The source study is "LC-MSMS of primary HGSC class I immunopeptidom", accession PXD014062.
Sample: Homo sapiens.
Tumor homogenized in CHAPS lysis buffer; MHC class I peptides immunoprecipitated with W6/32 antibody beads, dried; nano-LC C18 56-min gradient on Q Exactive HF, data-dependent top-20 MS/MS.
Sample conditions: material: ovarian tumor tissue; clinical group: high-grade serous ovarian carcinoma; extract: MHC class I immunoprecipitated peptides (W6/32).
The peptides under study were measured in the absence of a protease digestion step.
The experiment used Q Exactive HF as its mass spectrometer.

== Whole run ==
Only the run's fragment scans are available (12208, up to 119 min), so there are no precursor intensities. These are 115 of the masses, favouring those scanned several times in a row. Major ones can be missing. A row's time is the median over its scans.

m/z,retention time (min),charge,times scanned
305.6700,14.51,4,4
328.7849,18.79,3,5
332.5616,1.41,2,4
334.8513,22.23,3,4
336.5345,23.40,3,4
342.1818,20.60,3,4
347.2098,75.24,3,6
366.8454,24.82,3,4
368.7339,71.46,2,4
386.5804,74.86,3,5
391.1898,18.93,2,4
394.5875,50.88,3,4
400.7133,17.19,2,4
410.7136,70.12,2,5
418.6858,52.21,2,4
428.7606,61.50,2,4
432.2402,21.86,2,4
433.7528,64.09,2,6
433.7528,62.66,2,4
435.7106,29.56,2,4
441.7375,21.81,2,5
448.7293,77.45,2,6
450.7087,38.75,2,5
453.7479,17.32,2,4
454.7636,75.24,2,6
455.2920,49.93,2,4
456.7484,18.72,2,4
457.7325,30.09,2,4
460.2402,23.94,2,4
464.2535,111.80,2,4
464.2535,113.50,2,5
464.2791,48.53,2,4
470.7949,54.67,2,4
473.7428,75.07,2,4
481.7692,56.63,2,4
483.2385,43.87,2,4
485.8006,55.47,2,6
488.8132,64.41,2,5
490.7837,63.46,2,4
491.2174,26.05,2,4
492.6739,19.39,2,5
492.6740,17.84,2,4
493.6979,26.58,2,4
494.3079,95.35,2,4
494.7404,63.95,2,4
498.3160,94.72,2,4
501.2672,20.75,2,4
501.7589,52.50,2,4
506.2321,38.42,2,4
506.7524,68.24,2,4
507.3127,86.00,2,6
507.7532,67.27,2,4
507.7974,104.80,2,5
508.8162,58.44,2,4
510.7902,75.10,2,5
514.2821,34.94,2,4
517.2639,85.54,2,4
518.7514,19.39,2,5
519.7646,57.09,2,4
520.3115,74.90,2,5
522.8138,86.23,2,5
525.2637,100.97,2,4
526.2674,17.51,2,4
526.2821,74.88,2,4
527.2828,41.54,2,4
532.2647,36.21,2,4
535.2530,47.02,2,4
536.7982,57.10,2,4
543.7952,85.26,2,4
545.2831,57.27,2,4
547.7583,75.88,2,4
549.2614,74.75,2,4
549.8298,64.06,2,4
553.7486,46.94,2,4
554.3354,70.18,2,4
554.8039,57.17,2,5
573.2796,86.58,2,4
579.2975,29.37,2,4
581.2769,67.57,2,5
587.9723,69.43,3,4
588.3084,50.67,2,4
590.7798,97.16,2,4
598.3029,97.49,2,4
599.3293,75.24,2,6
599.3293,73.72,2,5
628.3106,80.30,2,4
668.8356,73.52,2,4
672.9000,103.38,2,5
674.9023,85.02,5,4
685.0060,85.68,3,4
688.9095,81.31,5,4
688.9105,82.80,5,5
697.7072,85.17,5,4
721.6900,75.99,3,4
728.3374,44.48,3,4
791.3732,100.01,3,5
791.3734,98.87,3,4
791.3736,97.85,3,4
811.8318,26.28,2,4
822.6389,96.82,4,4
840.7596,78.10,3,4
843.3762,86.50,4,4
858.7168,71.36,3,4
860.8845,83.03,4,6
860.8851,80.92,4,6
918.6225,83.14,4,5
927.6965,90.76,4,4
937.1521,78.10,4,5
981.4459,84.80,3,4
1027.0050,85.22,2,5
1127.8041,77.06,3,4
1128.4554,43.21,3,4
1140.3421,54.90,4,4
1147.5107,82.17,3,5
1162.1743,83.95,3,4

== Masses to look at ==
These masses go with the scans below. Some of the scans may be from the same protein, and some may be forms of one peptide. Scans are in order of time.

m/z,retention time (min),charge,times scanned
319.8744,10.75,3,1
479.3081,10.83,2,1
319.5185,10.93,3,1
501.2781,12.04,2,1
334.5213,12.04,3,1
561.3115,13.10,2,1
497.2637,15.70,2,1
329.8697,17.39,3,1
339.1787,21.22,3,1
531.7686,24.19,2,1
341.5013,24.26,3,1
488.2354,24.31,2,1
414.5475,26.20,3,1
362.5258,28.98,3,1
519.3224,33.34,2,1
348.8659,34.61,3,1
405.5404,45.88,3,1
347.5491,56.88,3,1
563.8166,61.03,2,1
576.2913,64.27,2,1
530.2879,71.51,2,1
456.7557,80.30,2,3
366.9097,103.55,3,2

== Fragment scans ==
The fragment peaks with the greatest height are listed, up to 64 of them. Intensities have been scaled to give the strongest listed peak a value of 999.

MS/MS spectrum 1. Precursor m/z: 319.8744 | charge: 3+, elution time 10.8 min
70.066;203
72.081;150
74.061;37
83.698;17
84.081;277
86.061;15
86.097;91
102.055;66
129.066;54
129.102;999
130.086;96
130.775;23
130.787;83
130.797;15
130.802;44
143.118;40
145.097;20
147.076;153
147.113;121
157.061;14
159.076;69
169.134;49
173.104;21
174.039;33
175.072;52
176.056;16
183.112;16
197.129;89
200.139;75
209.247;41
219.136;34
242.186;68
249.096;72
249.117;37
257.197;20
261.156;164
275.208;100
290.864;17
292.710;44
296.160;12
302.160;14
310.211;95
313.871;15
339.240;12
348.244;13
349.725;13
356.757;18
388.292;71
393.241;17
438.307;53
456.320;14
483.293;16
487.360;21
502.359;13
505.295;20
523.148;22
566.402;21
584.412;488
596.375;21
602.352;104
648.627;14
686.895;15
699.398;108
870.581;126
Candidate peptides:
1. SSAKPVIKK (confidence 0.99)
Source protein: Sentrin-specific protease 6 (SENP6, Q9GZR1)
Ions assigned:
mz,ion
147.113,y1 +K
74.061,y1^2+
275.208,y2 +K
388.292,y3 +I
487.360,y4 +V
584.412,y5 +P
292.710,y5^2+
356.757,y6^2+ +K
870.581,y8 +SA
290.864,y8^3+
175.072,b2 +SS
129.102,y1-H2O
130.086,y1-NH3
257.197,y2-H2O
348.244,y6-NH3^2+
157.061,b2-H2O
147.076,a2
313.871,p-H2O^3+
310.211,internal PVI
438.307,internal KPVI
70.066,P immonium
72.081,V immonium
84.081,K-NH3 immonium
86.097,L/I immonium

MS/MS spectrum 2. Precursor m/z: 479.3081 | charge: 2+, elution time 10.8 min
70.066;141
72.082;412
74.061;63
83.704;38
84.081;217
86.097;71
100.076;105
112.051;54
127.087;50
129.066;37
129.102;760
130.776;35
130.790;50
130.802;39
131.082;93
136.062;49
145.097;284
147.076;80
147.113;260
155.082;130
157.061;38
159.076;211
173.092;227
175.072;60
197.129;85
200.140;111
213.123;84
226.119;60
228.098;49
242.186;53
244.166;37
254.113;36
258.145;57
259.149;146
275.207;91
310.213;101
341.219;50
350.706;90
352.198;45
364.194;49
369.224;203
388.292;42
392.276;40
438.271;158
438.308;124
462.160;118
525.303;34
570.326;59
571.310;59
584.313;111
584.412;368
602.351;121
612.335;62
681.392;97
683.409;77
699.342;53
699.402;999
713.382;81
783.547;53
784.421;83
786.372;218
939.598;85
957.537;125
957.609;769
The same neutral mass as scan 1, in a different charge state and at about the same time. The peaks in common include scan 1's b2, y1, y2, y3 and y5.
Candidate peptides:
1. SSAKPVIKK (confidence 0.99)
Source protein: Sentrin-specific protease 6 (SENP6, Q9GZR1)
Ions assigned:
mz,ion
147.113,y1 +K
275.207,y2 +K
388.292,y3 +I
584.412,y5 +PV
783.547,y7 +AK
392.276,y7^2+
175.072,b2 +SS
570.326,b6
683.409,b7 +I
129.102,y1-H2O
157.061,b2-H2O
228.098,b3-H2O
147.076,a2
957.609,p
310.213,internal PVI
438.308,internal KPVI
70.066,P immonium
72.082,V immonium
84.081,K-NH3 immonium
86.097,L/I immonium
Likely also present: ATATSSPPPK, charge 2, m/z 478.76; its peaks: b2 173.092, y2 244.166, y3 341.219, y4 438.271, y5 525.303, y6 612.335, y7 713.382, y8 784.421

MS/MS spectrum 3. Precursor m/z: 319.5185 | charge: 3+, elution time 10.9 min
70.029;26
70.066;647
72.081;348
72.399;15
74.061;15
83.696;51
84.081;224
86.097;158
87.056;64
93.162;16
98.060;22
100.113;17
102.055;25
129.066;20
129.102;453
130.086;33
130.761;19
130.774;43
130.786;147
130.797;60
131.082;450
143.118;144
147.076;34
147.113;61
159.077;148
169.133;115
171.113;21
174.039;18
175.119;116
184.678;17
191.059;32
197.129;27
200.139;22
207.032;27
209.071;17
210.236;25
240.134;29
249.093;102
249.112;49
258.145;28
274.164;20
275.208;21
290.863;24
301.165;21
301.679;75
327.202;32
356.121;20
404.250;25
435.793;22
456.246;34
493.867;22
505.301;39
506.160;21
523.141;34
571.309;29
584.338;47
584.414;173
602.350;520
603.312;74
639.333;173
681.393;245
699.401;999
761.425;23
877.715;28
Candidate peptides:
1. SAVPPTKEK (confidence 0.99)
Source protein: Ankyrin repeat and KH domain-containing protein 1 (ANKHD1, Q8IWZ3)
Ions assigned:
mz,ion
147.113,y1 +K
74.061,y1^2+
404.250,y3 +KE
505.301,y4 +T
602.350,y5 +P
301.679,y5^2+
699.401,y6 +P
159.077,b2 +SA
258.145,b3 +V
681.393,b7
129.102,y1-H2O
130.086,y1-NH3
584.338,y5-H2O
240.134,b3-H2O
131.082,a2
143.118,internal AV-CO
169.133,internal VP-CO
171.113,internal AV
197.129,internal VP
327.202,internal PTK
456.246,internal PTKE
70.066,P immonium
72.081,V immonium
84.081,K-NH3 immonium
102.055,E immonium

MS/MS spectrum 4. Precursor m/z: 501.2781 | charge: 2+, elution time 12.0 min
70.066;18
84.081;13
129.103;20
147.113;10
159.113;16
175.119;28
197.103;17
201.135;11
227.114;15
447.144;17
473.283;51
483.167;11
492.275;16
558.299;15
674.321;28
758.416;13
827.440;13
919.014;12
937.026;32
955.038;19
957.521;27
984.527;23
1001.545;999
Candidate peptides:
1. SRTVGPTQR (confidence 0.90)
Source protein: Protein YIPF3 (YIPF3, Q9GZM5)
Ions assigned:
mz,ion
175.119,y1 +R
558.299,y5
758.416,y7 +TV
827.440,b8
227.114,b2-NH3
492.275,p-H2O^2+
1001.545,p
70.066,P immonium

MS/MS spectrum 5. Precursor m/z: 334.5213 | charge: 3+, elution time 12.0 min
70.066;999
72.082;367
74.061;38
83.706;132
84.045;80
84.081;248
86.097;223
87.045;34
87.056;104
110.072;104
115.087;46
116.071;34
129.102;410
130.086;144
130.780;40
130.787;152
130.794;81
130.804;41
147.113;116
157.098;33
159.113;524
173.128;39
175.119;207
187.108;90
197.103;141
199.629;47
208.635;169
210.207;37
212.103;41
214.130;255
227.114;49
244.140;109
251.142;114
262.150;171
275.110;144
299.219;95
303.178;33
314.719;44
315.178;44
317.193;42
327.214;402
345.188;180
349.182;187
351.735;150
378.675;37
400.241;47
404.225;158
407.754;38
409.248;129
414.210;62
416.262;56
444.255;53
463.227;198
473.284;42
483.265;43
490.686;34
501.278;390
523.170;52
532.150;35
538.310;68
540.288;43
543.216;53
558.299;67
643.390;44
Candidate peptides:
1. SRTVGPTQR (confidence 0.99)
Source protein: Protein YIPF3 (YIPF3, Q9GZM5)
Ions assigned:
mz,ion
175.119,y1 +R
303.178,y2 +Q
404.225,y3 +T
558.299,y5 +GP
244.140,b2 +SR
345.188,b3 +T
444.255,b4 +V
501.278,b5 +G
251.142,b5^2+
540.288,y5-H2O
227.114,b2-NH3
483.265,b5-H2O
317.193,a3
416.262,a4
473.284,a5
70.066,P immonium
72.082,V immonium
74.061,T immonium
84.045,Q-NH3 immonium

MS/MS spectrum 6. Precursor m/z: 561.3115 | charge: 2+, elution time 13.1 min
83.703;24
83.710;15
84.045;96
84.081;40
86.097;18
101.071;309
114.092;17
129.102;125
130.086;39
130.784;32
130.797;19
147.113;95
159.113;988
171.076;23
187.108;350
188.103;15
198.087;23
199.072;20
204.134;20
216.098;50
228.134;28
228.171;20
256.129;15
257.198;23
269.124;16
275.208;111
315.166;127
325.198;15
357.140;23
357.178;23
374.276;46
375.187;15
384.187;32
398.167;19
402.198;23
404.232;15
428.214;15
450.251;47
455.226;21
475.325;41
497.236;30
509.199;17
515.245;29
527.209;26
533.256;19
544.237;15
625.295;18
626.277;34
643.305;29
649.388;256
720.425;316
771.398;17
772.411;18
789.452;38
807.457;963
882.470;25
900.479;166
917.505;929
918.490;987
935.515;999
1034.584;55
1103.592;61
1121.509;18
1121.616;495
Candidate peptides:
1. SVQSASSTVKK (confidence 0.99)
Source protein: MAP7 domain-containing protein 3 (MAP7D3, Q8IWC1)
Ions assigned:
mz,ion
147.113,y1 +K
275.208,y2 +K
374.276,y3 +V
475.325,y4 +T
649.388,y6 +SS
325.198,y6^2+
720.425,y7 +A
807.457,y8 +S
404.232,y8^2+
935.515,y9 +Q
1034.584,y10 +V
187.108,b2 +SV
315.166,b3 +Q
402.198,b4 +S
129.102,y1-H2O
130.086,y1-NH3
257.198,y2-H2O
789.452,y8-H2O
917.505,y9-H2O
918.490,y9-NH3
384.187,b4-H2O
455.226,b5-H2O
159.113,a2
1121.616,p
188.103,internal QS-CO
198.087,internal QS-H2O
216.098,internal QS
228.134,internal VQ
228.171,internal VK
375.187,internal SSTV
84.045,Q-NH3 immonium
84.081,K-NH3 immonium
101.071,Q immonium

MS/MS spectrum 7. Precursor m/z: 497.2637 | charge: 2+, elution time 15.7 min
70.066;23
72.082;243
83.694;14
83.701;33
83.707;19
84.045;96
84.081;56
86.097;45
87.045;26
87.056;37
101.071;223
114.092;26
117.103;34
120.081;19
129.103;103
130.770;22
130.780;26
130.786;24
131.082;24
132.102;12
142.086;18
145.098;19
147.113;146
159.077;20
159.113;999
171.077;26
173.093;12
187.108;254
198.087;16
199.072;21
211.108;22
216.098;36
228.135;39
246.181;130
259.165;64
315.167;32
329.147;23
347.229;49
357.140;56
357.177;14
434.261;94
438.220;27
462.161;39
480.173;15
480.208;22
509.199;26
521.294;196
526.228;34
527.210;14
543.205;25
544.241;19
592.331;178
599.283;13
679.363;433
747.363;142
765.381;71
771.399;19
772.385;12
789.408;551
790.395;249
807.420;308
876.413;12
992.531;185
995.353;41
Relative to scan 6, this peptide measures about 128.10 Da lighter. Shared peaks include that scan's b2, b3 and y1. Moved by the same mass: that scan's y3 to 246.181 (y2 here), y4 to 347.229 (y3 here), y6 to 521.294 (y5 here), y7 to 592.331 (y6 here), y8 to 679.363 (y7 here).
Candidate peptides:
1. SVQSASSTVK (confidence 0.99)
Source protein: MAP7 domain-containing protein 3 (MAP7D3, Q8IWC1)
Ions assigned:
mz,ion
147.113,y1 +K
246.181,y2 +V
347.229,y3 +T
434.261,y4 +S
521.294,y5 +S
592.331,y6 +A
679.363,y7 +S
807.420,y8 +Q
187.108,b2 +SV
315.167,b3 +Q
129.103,y1-H2O
789.408,y8-H2O
790.395,y8-NH3
159.113,a2
131.082,internal SA-CO
159.077,internal SA
198.087,internal QS-H2O
216.098,internal QS
228.135,internal VQ
72.082,V immonium
84.045,Q-NH3 immonium
84.081,K-NH3 immonium
101.071,Q immonium

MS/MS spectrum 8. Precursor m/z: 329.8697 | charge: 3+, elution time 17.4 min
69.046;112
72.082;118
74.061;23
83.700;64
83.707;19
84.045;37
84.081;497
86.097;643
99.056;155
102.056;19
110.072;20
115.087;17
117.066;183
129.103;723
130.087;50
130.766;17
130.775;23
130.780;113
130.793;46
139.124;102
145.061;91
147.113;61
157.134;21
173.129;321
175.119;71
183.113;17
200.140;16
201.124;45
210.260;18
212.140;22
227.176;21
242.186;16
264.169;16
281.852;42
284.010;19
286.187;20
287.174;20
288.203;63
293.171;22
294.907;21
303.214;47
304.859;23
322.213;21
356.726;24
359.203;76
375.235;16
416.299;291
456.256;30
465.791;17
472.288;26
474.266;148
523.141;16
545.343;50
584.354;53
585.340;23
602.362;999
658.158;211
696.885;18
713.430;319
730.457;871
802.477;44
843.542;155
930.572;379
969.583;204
Candidate peptides:
1. GSIKGEIRK (confidence 0.65)
2. GSIKGELRK (confidence 0.35)
The I/L forms fit the peaks equally well.
Source protein: Chromodomain-helicase-DNA-binding protein 2 (CHD2, O14647) (or a close relative)
Ions assigned for the leading candidate:
mz,ion
147.113,y1 +K
74.061,y1^2+
303.214,y2 +R
416.299,y3 +I
545.343,y4 +E
602.362,y5 +G
730.457,y6 +K
843.542,y7 +I
281.852,y7^3+
930.572,y8 +S
465.791,y8^2+
145.061,b2 +GS
129.103,y1-H2O
130.087,y1-NH3
286.187,y2-NH3
200.140,y3-NH3^2+
264.169,y4-H2O^2+
584.354,y5-H2O
585.340,y5-NH3
293.171,y5-NH3^2+
713.430,y6-NH3
356.726,y6-H2O^2+
117.066,a2
173.129,internal SI-CO
183.113,internal SI-H2O
201.124,internal SI
242.186,internal IK
456.256,internal GEIR
84.045,E-H2O immonium
84.081,K-NH3 immonium
86.097,L/I immonium
102.056,E immonium

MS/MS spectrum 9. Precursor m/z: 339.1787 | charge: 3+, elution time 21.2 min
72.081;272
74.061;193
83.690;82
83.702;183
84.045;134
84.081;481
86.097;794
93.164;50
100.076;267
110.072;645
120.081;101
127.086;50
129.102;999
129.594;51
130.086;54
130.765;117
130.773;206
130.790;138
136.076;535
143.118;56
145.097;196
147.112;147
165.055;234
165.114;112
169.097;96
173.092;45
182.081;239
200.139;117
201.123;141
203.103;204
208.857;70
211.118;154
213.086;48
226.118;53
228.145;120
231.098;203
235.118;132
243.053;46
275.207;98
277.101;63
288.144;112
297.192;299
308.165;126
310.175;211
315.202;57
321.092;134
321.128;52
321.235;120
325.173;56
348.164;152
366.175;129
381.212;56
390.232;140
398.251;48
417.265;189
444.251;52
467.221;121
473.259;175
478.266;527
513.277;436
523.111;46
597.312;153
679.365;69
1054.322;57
Candidate peptides:
1. ATEVHPAKY (confidence 0.99)
Source protein: Alpha-protein kinase 2 (ALPK2, Q86TB3)
Ions assigned:
mz,ion
182.081,y1 +Y
310.175,y2 +K
381.212,y3 +A
478.266,y4 +P
308.165,y5^2+ +H
173.092,b2 +AT
145.097,a2
297.192,internal PAK
348.164,internal EVH-H2O
366.175,internal EVH
467.221,internal TEVH
72.081,V immonium
74.061,T immonium
84.045,E-H2O immonium
84.081,K-NH3 immonium
110.072,H immonium
136.076,Y immonium

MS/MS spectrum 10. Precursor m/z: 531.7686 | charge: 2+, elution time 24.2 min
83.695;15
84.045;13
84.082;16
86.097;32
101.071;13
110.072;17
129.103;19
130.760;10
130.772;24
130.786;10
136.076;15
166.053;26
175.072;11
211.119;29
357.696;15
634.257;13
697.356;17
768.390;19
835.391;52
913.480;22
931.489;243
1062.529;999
Candidate peptides:
1. ARAQMRAQM (confidence 0.90)
Source protein: Melanoma-associated antigen D4 (MAGED4, Q96JG8)
Ions assigned:
mz,ion
835.391,y7
357.696,b6^2+
913.480,b8 +AQ
211.119,b2-NH3
697.356,b6-NH3
768.390,b7-NH3
1062.529,p
84.045,Q-NH3 immonium
101.071,Q immonium

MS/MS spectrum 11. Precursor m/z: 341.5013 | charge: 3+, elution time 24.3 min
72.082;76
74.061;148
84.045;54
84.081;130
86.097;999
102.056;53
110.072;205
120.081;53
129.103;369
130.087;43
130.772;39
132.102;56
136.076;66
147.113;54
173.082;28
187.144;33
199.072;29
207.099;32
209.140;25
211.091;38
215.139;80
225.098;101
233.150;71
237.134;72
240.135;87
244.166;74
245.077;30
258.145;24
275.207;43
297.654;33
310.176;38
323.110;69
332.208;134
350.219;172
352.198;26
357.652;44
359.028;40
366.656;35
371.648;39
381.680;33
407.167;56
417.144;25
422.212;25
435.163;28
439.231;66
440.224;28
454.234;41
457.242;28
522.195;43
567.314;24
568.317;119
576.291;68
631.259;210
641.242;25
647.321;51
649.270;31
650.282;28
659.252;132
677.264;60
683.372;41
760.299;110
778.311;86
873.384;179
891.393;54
Candidate peptides:
1. LEDAHSHTL (confidence 0.99)
Source protein: Sialoadhesin (SIGLEC1, Q9BZZ2)
Ions assigned:
mz,ion
132.102,y1 +L
233.150,y2 +T
457.242,y4 +SH
297.654,y5^2+ +H
891.393,b8
352.198,y3-H2O
439.231,y4-H2O
576.291,y5-H2O
647.321,y6-H2O
381.680,y7-H2O^2+
873.384,b8-H2O
215.139,a2
74.061,T immonium
84.045,E-H2O immonium
86.097,L/I immonium
102.056,E immonium
110.072,H immonium

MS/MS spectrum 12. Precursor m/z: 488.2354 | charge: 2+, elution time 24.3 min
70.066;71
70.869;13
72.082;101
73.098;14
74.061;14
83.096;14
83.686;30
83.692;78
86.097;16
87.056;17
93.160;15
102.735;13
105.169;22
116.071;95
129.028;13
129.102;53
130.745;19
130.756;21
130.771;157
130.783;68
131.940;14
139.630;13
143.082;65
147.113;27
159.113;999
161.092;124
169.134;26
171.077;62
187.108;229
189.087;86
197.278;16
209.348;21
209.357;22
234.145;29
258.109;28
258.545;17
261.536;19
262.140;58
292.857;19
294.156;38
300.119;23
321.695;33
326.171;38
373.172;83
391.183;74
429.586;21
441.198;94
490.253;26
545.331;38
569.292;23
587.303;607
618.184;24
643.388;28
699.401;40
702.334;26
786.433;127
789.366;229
Candidate peptides:
1. SVSDPVEDK (confidence 0.99)
Source protein: Biorientation of chromosomes in cell division protein 1-like 1 (BOD1L1, Q8NFC6)
Ions assigned:
mz,ion
147.113,y1 +K
262.140,y2 +D
391.183,y3 +E
490.253,y4 +V
587.303,y5 +P
294.156,y5^2+
702.334,y6 +D
789.366,y7 +S
187.108,b2 +SV
129.102,y1-H2O
373.172,y3-H2O
569.292,y5-H2O
159.113,a2
300.119,internal SDP
326.171,internal PVE
441.198,internal DPVE
70.066,P immonium
72.082,V immonium

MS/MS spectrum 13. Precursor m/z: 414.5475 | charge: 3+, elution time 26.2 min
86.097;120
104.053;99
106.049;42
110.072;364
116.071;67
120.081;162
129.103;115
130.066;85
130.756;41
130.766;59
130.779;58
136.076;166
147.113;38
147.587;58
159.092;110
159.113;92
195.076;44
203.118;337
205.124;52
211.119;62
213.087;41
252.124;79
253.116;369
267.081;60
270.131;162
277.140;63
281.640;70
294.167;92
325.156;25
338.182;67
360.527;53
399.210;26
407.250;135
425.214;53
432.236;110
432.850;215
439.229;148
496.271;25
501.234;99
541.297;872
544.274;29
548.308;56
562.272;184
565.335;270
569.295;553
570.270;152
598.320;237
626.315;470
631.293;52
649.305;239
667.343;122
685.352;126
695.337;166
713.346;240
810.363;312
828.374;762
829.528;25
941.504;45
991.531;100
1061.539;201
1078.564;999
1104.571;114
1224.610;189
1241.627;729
Candidate peptides:
1. HRLWSHRSY (confidence 0.99)
Source protein: Stearoyl-CoA desaturase (SCD, O00767) (or a close relative)
Ions assigned:
mz,ion
425.214,y3 +RSY
562.272,y4 +H
281.640,y4^2+
649.305,y5 +S
325.156,y5^2+
1104.571,y8 +RLW
294.167,b2 +HR
147.587,b2^2+
407.250,b3 +L
631.293,y5-H2O
544.274,y8-NH3^2+
277.140,b2-NH3
1241.627,p
86.097,L/I immonium
110.072,H immonium
136.076,Y immonium
159.092,W immonium

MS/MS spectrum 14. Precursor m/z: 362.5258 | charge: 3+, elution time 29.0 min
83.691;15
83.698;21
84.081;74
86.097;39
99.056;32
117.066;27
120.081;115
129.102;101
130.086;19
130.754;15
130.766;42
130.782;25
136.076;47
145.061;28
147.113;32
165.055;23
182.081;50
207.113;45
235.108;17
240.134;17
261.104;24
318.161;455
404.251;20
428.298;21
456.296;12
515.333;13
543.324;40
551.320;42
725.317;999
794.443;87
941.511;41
Candidate peptides:
1. GSFDKFKEK (confidence 0.99)
Source protein: Superoxide dismutase [Mn], mitochondrial (SOD2, P04179)
Ions assigned:
mz,ion
147.113,y1 +K
404.251,y3 +KE
551.320,y4 +F
794.443,y6 +DK
941.511,y7 +F
145.061,b2 +GS
129.102,y1-H2O
130.086,y1-NH3
117.066,a2
84.081,K-NH3 immonium
120.081,F immonium

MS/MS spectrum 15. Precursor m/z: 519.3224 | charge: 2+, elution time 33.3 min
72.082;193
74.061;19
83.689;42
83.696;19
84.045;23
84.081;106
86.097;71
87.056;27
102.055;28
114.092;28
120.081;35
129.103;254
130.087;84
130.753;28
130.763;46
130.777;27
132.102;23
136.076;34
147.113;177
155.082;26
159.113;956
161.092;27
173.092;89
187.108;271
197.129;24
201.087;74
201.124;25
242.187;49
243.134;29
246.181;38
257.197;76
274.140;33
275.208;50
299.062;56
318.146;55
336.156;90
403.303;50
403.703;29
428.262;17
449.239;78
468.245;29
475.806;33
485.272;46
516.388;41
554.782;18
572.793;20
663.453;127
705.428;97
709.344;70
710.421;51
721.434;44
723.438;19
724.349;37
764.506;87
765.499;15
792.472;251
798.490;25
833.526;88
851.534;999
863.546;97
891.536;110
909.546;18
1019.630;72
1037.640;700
Candidate peptides:
1. SVSTFLKKK (confidence 0.99)
Source protein: Probable ATP-dependent RNA helicase DDX60 (DDX60, Q8IY21)
Ions assigned:
mz,ion
147.113,y1 +K
275.208,y2 +K
403.303,y3 +K
516.388,y4 +L
663.453,y5 +F
764.506,y6 +T
851.534,y7 +S
475.806,y8^2+ +V
187.108,b2 +SV
274.140,b3 +S
891.536,b8
129.103,y1-H2O
130.087,y1-NH3
257.197,y2-H2O
833.526,y7-H2O
159.113,a2
1037.640,p
242.187,internal LK
318.146,internal STF-H2O
336.156,internal STF
449.239,internal STFL
72.082,V immonium
74.061,T immonium
84.081,K-NH3 immonium
86.097,L/I immonium
120.081,F immonium

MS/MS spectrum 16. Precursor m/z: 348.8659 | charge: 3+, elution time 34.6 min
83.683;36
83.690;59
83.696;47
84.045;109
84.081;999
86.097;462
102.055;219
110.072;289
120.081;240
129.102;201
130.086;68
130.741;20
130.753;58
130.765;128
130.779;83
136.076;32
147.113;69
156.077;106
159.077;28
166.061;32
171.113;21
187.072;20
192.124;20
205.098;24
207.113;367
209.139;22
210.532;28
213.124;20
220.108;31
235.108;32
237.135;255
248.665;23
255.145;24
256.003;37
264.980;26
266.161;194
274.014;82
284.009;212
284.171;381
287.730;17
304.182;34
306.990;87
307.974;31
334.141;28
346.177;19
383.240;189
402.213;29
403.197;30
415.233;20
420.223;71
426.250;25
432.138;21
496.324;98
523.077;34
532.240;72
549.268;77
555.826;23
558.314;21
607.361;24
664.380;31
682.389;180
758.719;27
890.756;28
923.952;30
Candidate peptides:
1. KSFGELVHK (confidence 0.99)
Source protein: Mitogen-activated protein kinase kinase kinase kinase 4 (MAP4K4, O95819)
Ions assigned:
mz,ion
147.113,y1 +K
284.171,y2 +H
383.240,y3 +V
192.124,y3^2+
496.324,y4 +L
248.665,y4^2+
682.389,y6 +GE
415.233,y7^2+ +F
420.223,b4
549.268,b5 +E
129.102,y1-H2O
130.086,y1-NH3
266.161,y2-H2O
607.361,y5-H2O
304.182,y5-H2O^2+
664.380,y6-H2O
346.177,b3-NH3
402.213,b4-H2O
403.197,b4-NH3
532.240,b5-NH3
334.141,internal FGE
84.045,E-H2O immonium
84.081,K-NH3 immonium
86.097,L/I immonium
102.055,E immonium
110.072,H immonium
120.081,F immonium

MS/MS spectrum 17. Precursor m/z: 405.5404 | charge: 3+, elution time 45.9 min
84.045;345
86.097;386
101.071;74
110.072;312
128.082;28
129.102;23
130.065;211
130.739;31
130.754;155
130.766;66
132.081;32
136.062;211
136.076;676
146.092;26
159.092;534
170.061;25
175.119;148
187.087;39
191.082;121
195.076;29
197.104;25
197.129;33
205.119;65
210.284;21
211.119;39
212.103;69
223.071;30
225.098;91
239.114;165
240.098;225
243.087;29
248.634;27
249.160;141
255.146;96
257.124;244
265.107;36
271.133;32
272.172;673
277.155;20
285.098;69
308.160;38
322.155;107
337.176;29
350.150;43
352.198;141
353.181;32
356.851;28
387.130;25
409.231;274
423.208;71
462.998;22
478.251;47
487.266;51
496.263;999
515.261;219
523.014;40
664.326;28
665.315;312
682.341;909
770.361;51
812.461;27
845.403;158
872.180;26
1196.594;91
Candidate peptides:
1. QQLYWSHPR (confidence 0.99)
Source protein: Small ribosomal subunit protein uS14 (RPS29, P62273)
Ions assigned:
mz,ion
175.119,y1 +R
272.172,y2 +P
409.231,y3 +H
205.119,y3^2+
496.263,y4 +S
248.634,y4^2+
682.341,y5 +W
845.403,y6 +Y
423.208,y6^2+
257.124,b2 +QQ
255.146,y2-NH3
478.251,y4-H2O
664.326,y5-H2O
665.315,y5-NH3
239.114,b2-H2O
240.098,b2-NH3
352.198,b3-H2O
353.181,b3-NH3
515.261,b4-H2O
101.071,a1
197.104,internal SH-CO
225.098,internal SH
249.160,internal LY-CO
277.155,internal LY
322.155,internal YW-CO
350.150,internal YW
84.045,Q-NH3 immonium
86.097,L/I immonium
110.072,H immonium
136.076,Y immonium
159.092,W immonium

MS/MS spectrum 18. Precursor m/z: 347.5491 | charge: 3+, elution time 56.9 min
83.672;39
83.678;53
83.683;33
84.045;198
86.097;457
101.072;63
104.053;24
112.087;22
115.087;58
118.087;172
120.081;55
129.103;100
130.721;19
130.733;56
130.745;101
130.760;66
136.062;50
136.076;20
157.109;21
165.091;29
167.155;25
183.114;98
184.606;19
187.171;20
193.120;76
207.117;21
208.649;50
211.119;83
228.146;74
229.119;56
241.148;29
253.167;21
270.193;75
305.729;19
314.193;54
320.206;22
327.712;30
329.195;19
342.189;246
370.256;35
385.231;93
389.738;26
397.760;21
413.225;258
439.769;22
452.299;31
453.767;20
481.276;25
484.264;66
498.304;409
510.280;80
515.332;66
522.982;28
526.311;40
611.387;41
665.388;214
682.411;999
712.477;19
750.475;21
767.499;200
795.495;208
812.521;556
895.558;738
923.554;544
Candidate peptides:
1. ARNALRLQV (confidence 0.99)
Source protein: Sialoadhesin (SIGLEC1, Q9BZZ2)
Ions assigned:
mz,ion
118.087,y1 +V
515.332,y4 +RLQ
228.146,b2 +AR
342.189,b3 +N
413.225,b4 +A
207.117,b4^2+
526.311,b5 +L
682.411,b6 +R
795.495,b7 +L
923.554,b8 +Q
229.119,y2-NH3
498.304,y4-NH3
611.387,y5-NH3
211.119,b2-NH3
665.388,b6-NH3
389.738,b7-NH3^2+
453.767,b8-NH3^2+
314.193,a3
385.231,a4
767.499,a7
895.558,a8
270.193,internal LR
84.045,Q-NH3 immonium
86.097,L/I immonium
101.072,Q immonium
112.087,R-NH3 immonium

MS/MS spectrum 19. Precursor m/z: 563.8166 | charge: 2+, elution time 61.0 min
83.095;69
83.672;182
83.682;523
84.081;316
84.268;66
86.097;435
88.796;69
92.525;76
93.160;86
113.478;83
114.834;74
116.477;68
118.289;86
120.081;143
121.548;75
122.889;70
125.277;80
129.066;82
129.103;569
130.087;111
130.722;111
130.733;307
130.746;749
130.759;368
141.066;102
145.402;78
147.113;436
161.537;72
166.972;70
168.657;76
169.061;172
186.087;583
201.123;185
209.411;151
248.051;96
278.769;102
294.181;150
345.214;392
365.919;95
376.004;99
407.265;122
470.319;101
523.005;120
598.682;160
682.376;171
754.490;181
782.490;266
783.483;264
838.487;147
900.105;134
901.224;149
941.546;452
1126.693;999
Candidate peptides:
1. GQGTFTKIFK (confidence 0.99)
Source protein: Tyrosine-protein kinase JAK2 (JAK2, O60674)
Ions assigned:
mz,ion
147.113,y1 +K
294.181,y2 +F
407.265,y3 +I
783.483,y6 +FTK
941.546,y8 +GT
186.087,b2 +GQ
129.103,y1-H2O
130.087,y1-NH3
169.061,b2-NH3
84.081,K-NH3 immonium
86.097,L/I immonium
120.081,F immonium

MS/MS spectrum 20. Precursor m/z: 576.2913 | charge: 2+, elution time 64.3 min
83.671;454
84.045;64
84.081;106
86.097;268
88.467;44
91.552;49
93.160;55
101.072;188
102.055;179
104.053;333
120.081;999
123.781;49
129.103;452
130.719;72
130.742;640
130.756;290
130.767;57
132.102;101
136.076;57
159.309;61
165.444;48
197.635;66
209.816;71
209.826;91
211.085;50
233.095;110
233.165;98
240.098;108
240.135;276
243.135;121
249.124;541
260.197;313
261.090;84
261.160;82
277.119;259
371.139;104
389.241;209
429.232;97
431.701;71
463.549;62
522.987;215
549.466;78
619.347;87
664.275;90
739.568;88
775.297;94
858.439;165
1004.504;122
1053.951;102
Candidate peptides:
1. FEQQMVEKL (confidence 0.99)
Source protein: A-kinase anchor protein 13 (AKAP13, Q12802)
Ions assigned:
mz,ion
132.102,y1 +L
260.197,y2 +K
389.241,y3 +E
619.347,y5 +MV
1004.504,y8 +EQQ
277.119,b2 +FE
664.275,b5 +QQM
858.439,y7-NH3
429.232,y7-H2O^2+
249.124,a2
84.045,E-H2O immonium
84.081,K-NH3 immonium
86.097,L/I immonium
101.072,Q immonium
102.055,E immonium
104.053,M immonium
120.081,F immonium

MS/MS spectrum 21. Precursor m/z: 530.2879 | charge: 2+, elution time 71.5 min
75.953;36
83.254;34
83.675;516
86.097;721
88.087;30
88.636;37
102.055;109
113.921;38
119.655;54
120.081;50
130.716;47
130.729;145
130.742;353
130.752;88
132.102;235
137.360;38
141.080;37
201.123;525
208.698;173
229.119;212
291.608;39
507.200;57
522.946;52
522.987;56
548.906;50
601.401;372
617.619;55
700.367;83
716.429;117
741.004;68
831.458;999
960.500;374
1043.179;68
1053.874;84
Candidate peptides:
1. VEDDSRLLL (confidence 0.99)
Source protein: Chromodomain-helicase-DNA-binding protein 2 (CHD2, O14647)
Ions assigned:
mz,ion
132.102,y1 +L
601.401,y5
716.429,y6 +D
831.458,y7 +D
960.500,y8 +E
229.119,b2 +VE
201.123,a2
86.097,L/I immonium
102.055,E immonium

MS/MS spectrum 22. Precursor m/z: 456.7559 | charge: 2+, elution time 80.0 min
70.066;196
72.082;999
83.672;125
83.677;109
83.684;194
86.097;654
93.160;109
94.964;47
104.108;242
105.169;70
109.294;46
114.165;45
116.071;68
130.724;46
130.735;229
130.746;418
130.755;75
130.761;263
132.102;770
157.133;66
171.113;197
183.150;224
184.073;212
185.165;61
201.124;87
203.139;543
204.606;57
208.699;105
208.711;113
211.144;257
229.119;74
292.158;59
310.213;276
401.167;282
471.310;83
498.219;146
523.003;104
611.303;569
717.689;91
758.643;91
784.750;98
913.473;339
Candidate peptides:
1. VEGDPIVAL (confidence 0.98)
Source protein: Mediator of RNA polymerase II transcription subunit 16 (MED16, Q9Y2X0)
Ions assigned:
mz,ion
132.102,y1 +L
203.139,y2 +A
229.119,b2 +VE
401.167,b4 +GD
498.219,b5 +P
611.303,b6 +I
201.124,a2
171.113,internal VA
183.150,internal PI-CO
211.144,internal PI
310.213,internal PIV
70.066,P immonium
72.082,V immonium
86.097,L/I immonium

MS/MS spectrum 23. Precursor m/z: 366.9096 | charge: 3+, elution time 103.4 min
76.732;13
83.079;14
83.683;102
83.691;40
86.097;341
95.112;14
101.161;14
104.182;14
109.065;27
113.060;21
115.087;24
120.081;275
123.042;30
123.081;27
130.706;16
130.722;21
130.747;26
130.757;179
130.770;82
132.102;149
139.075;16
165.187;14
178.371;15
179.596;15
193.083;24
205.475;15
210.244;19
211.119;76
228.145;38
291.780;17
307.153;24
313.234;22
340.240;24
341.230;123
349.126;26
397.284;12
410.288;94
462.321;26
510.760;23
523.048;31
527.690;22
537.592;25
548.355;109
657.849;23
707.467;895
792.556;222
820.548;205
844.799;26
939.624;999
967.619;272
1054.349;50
Candidate peptides:
1. ARLPLRLFL (confidence 0.99)
Source protein: Stearoyl-CoA desaturase (SCD, O00767)
Ions assigned:
mz,ion
132.102,y1 +L
548.355,y4 +RLF
228.145,b2 +AR
341.230,b3 +L
707.467,b6 +PLR
820.548,b7 +L
967.619,b8 +F
211.119,b2-NH3
313.234,a3
792.556,a7
939.624,a8
86.097,L/I immonium
120.081,F immonium

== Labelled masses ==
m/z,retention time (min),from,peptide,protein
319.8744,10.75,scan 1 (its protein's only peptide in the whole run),SSAKPVIKK,SENP6 (rests on one peptide)
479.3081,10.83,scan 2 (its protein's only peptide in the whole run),SSAKPVIKK,SENP6 (rests on one peptide)
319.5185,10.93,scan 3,SAVPPTKEK,ANKHD1
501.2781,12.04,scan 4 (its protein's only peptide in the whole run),SRTVGPTQR,YIPF3 (rests on one peptide)
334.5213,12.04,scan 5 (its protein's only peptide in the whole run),SRTVGPTQR,YIPF3 (rests on one peptide)
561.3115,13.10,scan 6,SVQSASSTVKK,MAP7D3
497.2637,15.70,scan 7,SVQSASSTVK,MAP7D3
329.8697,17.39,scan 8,GSIKGEIRK (I or L uncertain),CHD2 (or a close relative)
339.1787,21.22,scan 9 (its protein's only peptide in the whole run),ATEVHPAKY,ALPK2 (rests on one peptide)
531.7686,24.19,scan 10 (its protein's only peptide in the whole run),ARAQMRAQM,MAGED4 (rests on one peptide)
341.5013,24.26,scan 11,LEDAHSHTL,SIGLEC1
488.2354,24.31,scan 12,SVSDPVEDK,BOD1L1
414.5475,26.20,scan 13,HRLWSHRSY,SCD (or a close relative)
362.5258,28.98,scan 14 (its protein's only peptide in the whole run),GSFDKFKEK,SOD2 (rests on one peptide)
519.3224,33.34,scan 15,SVSTFLKKK,DDX60
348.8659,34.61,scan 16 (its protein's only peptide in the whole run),KSFGELVHK,MAP4K4 (rests on one peptide)
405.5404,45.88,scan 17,QQLYWSHPR,RPS29
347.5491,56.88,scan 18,ARNALRLQV,SIGLEC1
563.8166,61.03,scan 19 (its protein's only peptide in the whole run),GQGTFTKIFK,JAK2 (rests on one peptide)
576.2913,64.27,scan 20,FEQQMVEKL,AKAP13
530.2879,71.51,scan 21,VEDDSRLLL,CHD2
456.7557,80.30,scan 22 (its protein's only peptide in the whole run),VEGDPIVAL,MED16 (rests on one peptide)
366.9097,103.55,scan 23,ARLPLRLFL,SCD

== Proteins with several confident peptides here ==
- Scans 6 and 7: 2 peptides of MAP7 domain-containing protein 3 (MAP7D3, Q8IWC1). These scans cover residues 550-560 of its 876 residues.
- Scans 8 and 21: 2 peptides of Chromodomain-helicase-DNA-binding protein 2 (CHD2, O14647). These scans cover residues 839-847 and 1263-1271 of its 1828 residues. 1 of the peptides could also come from a close relative.
- Scans 11 and 18: 2 peptides of Sialoadhesin (SIGLEC1, Q9BZZ2). These scans cover residues 367-375 and 1405-1413 of its 1709 residues.
- Scans 13 and 23: 2 peptides of Stearoyl-CoA desaturase (SCD, O00767). These scans cover residues 120-128 and 130-138 of its 359 residues. 1 of the peptides could also come from a close relative.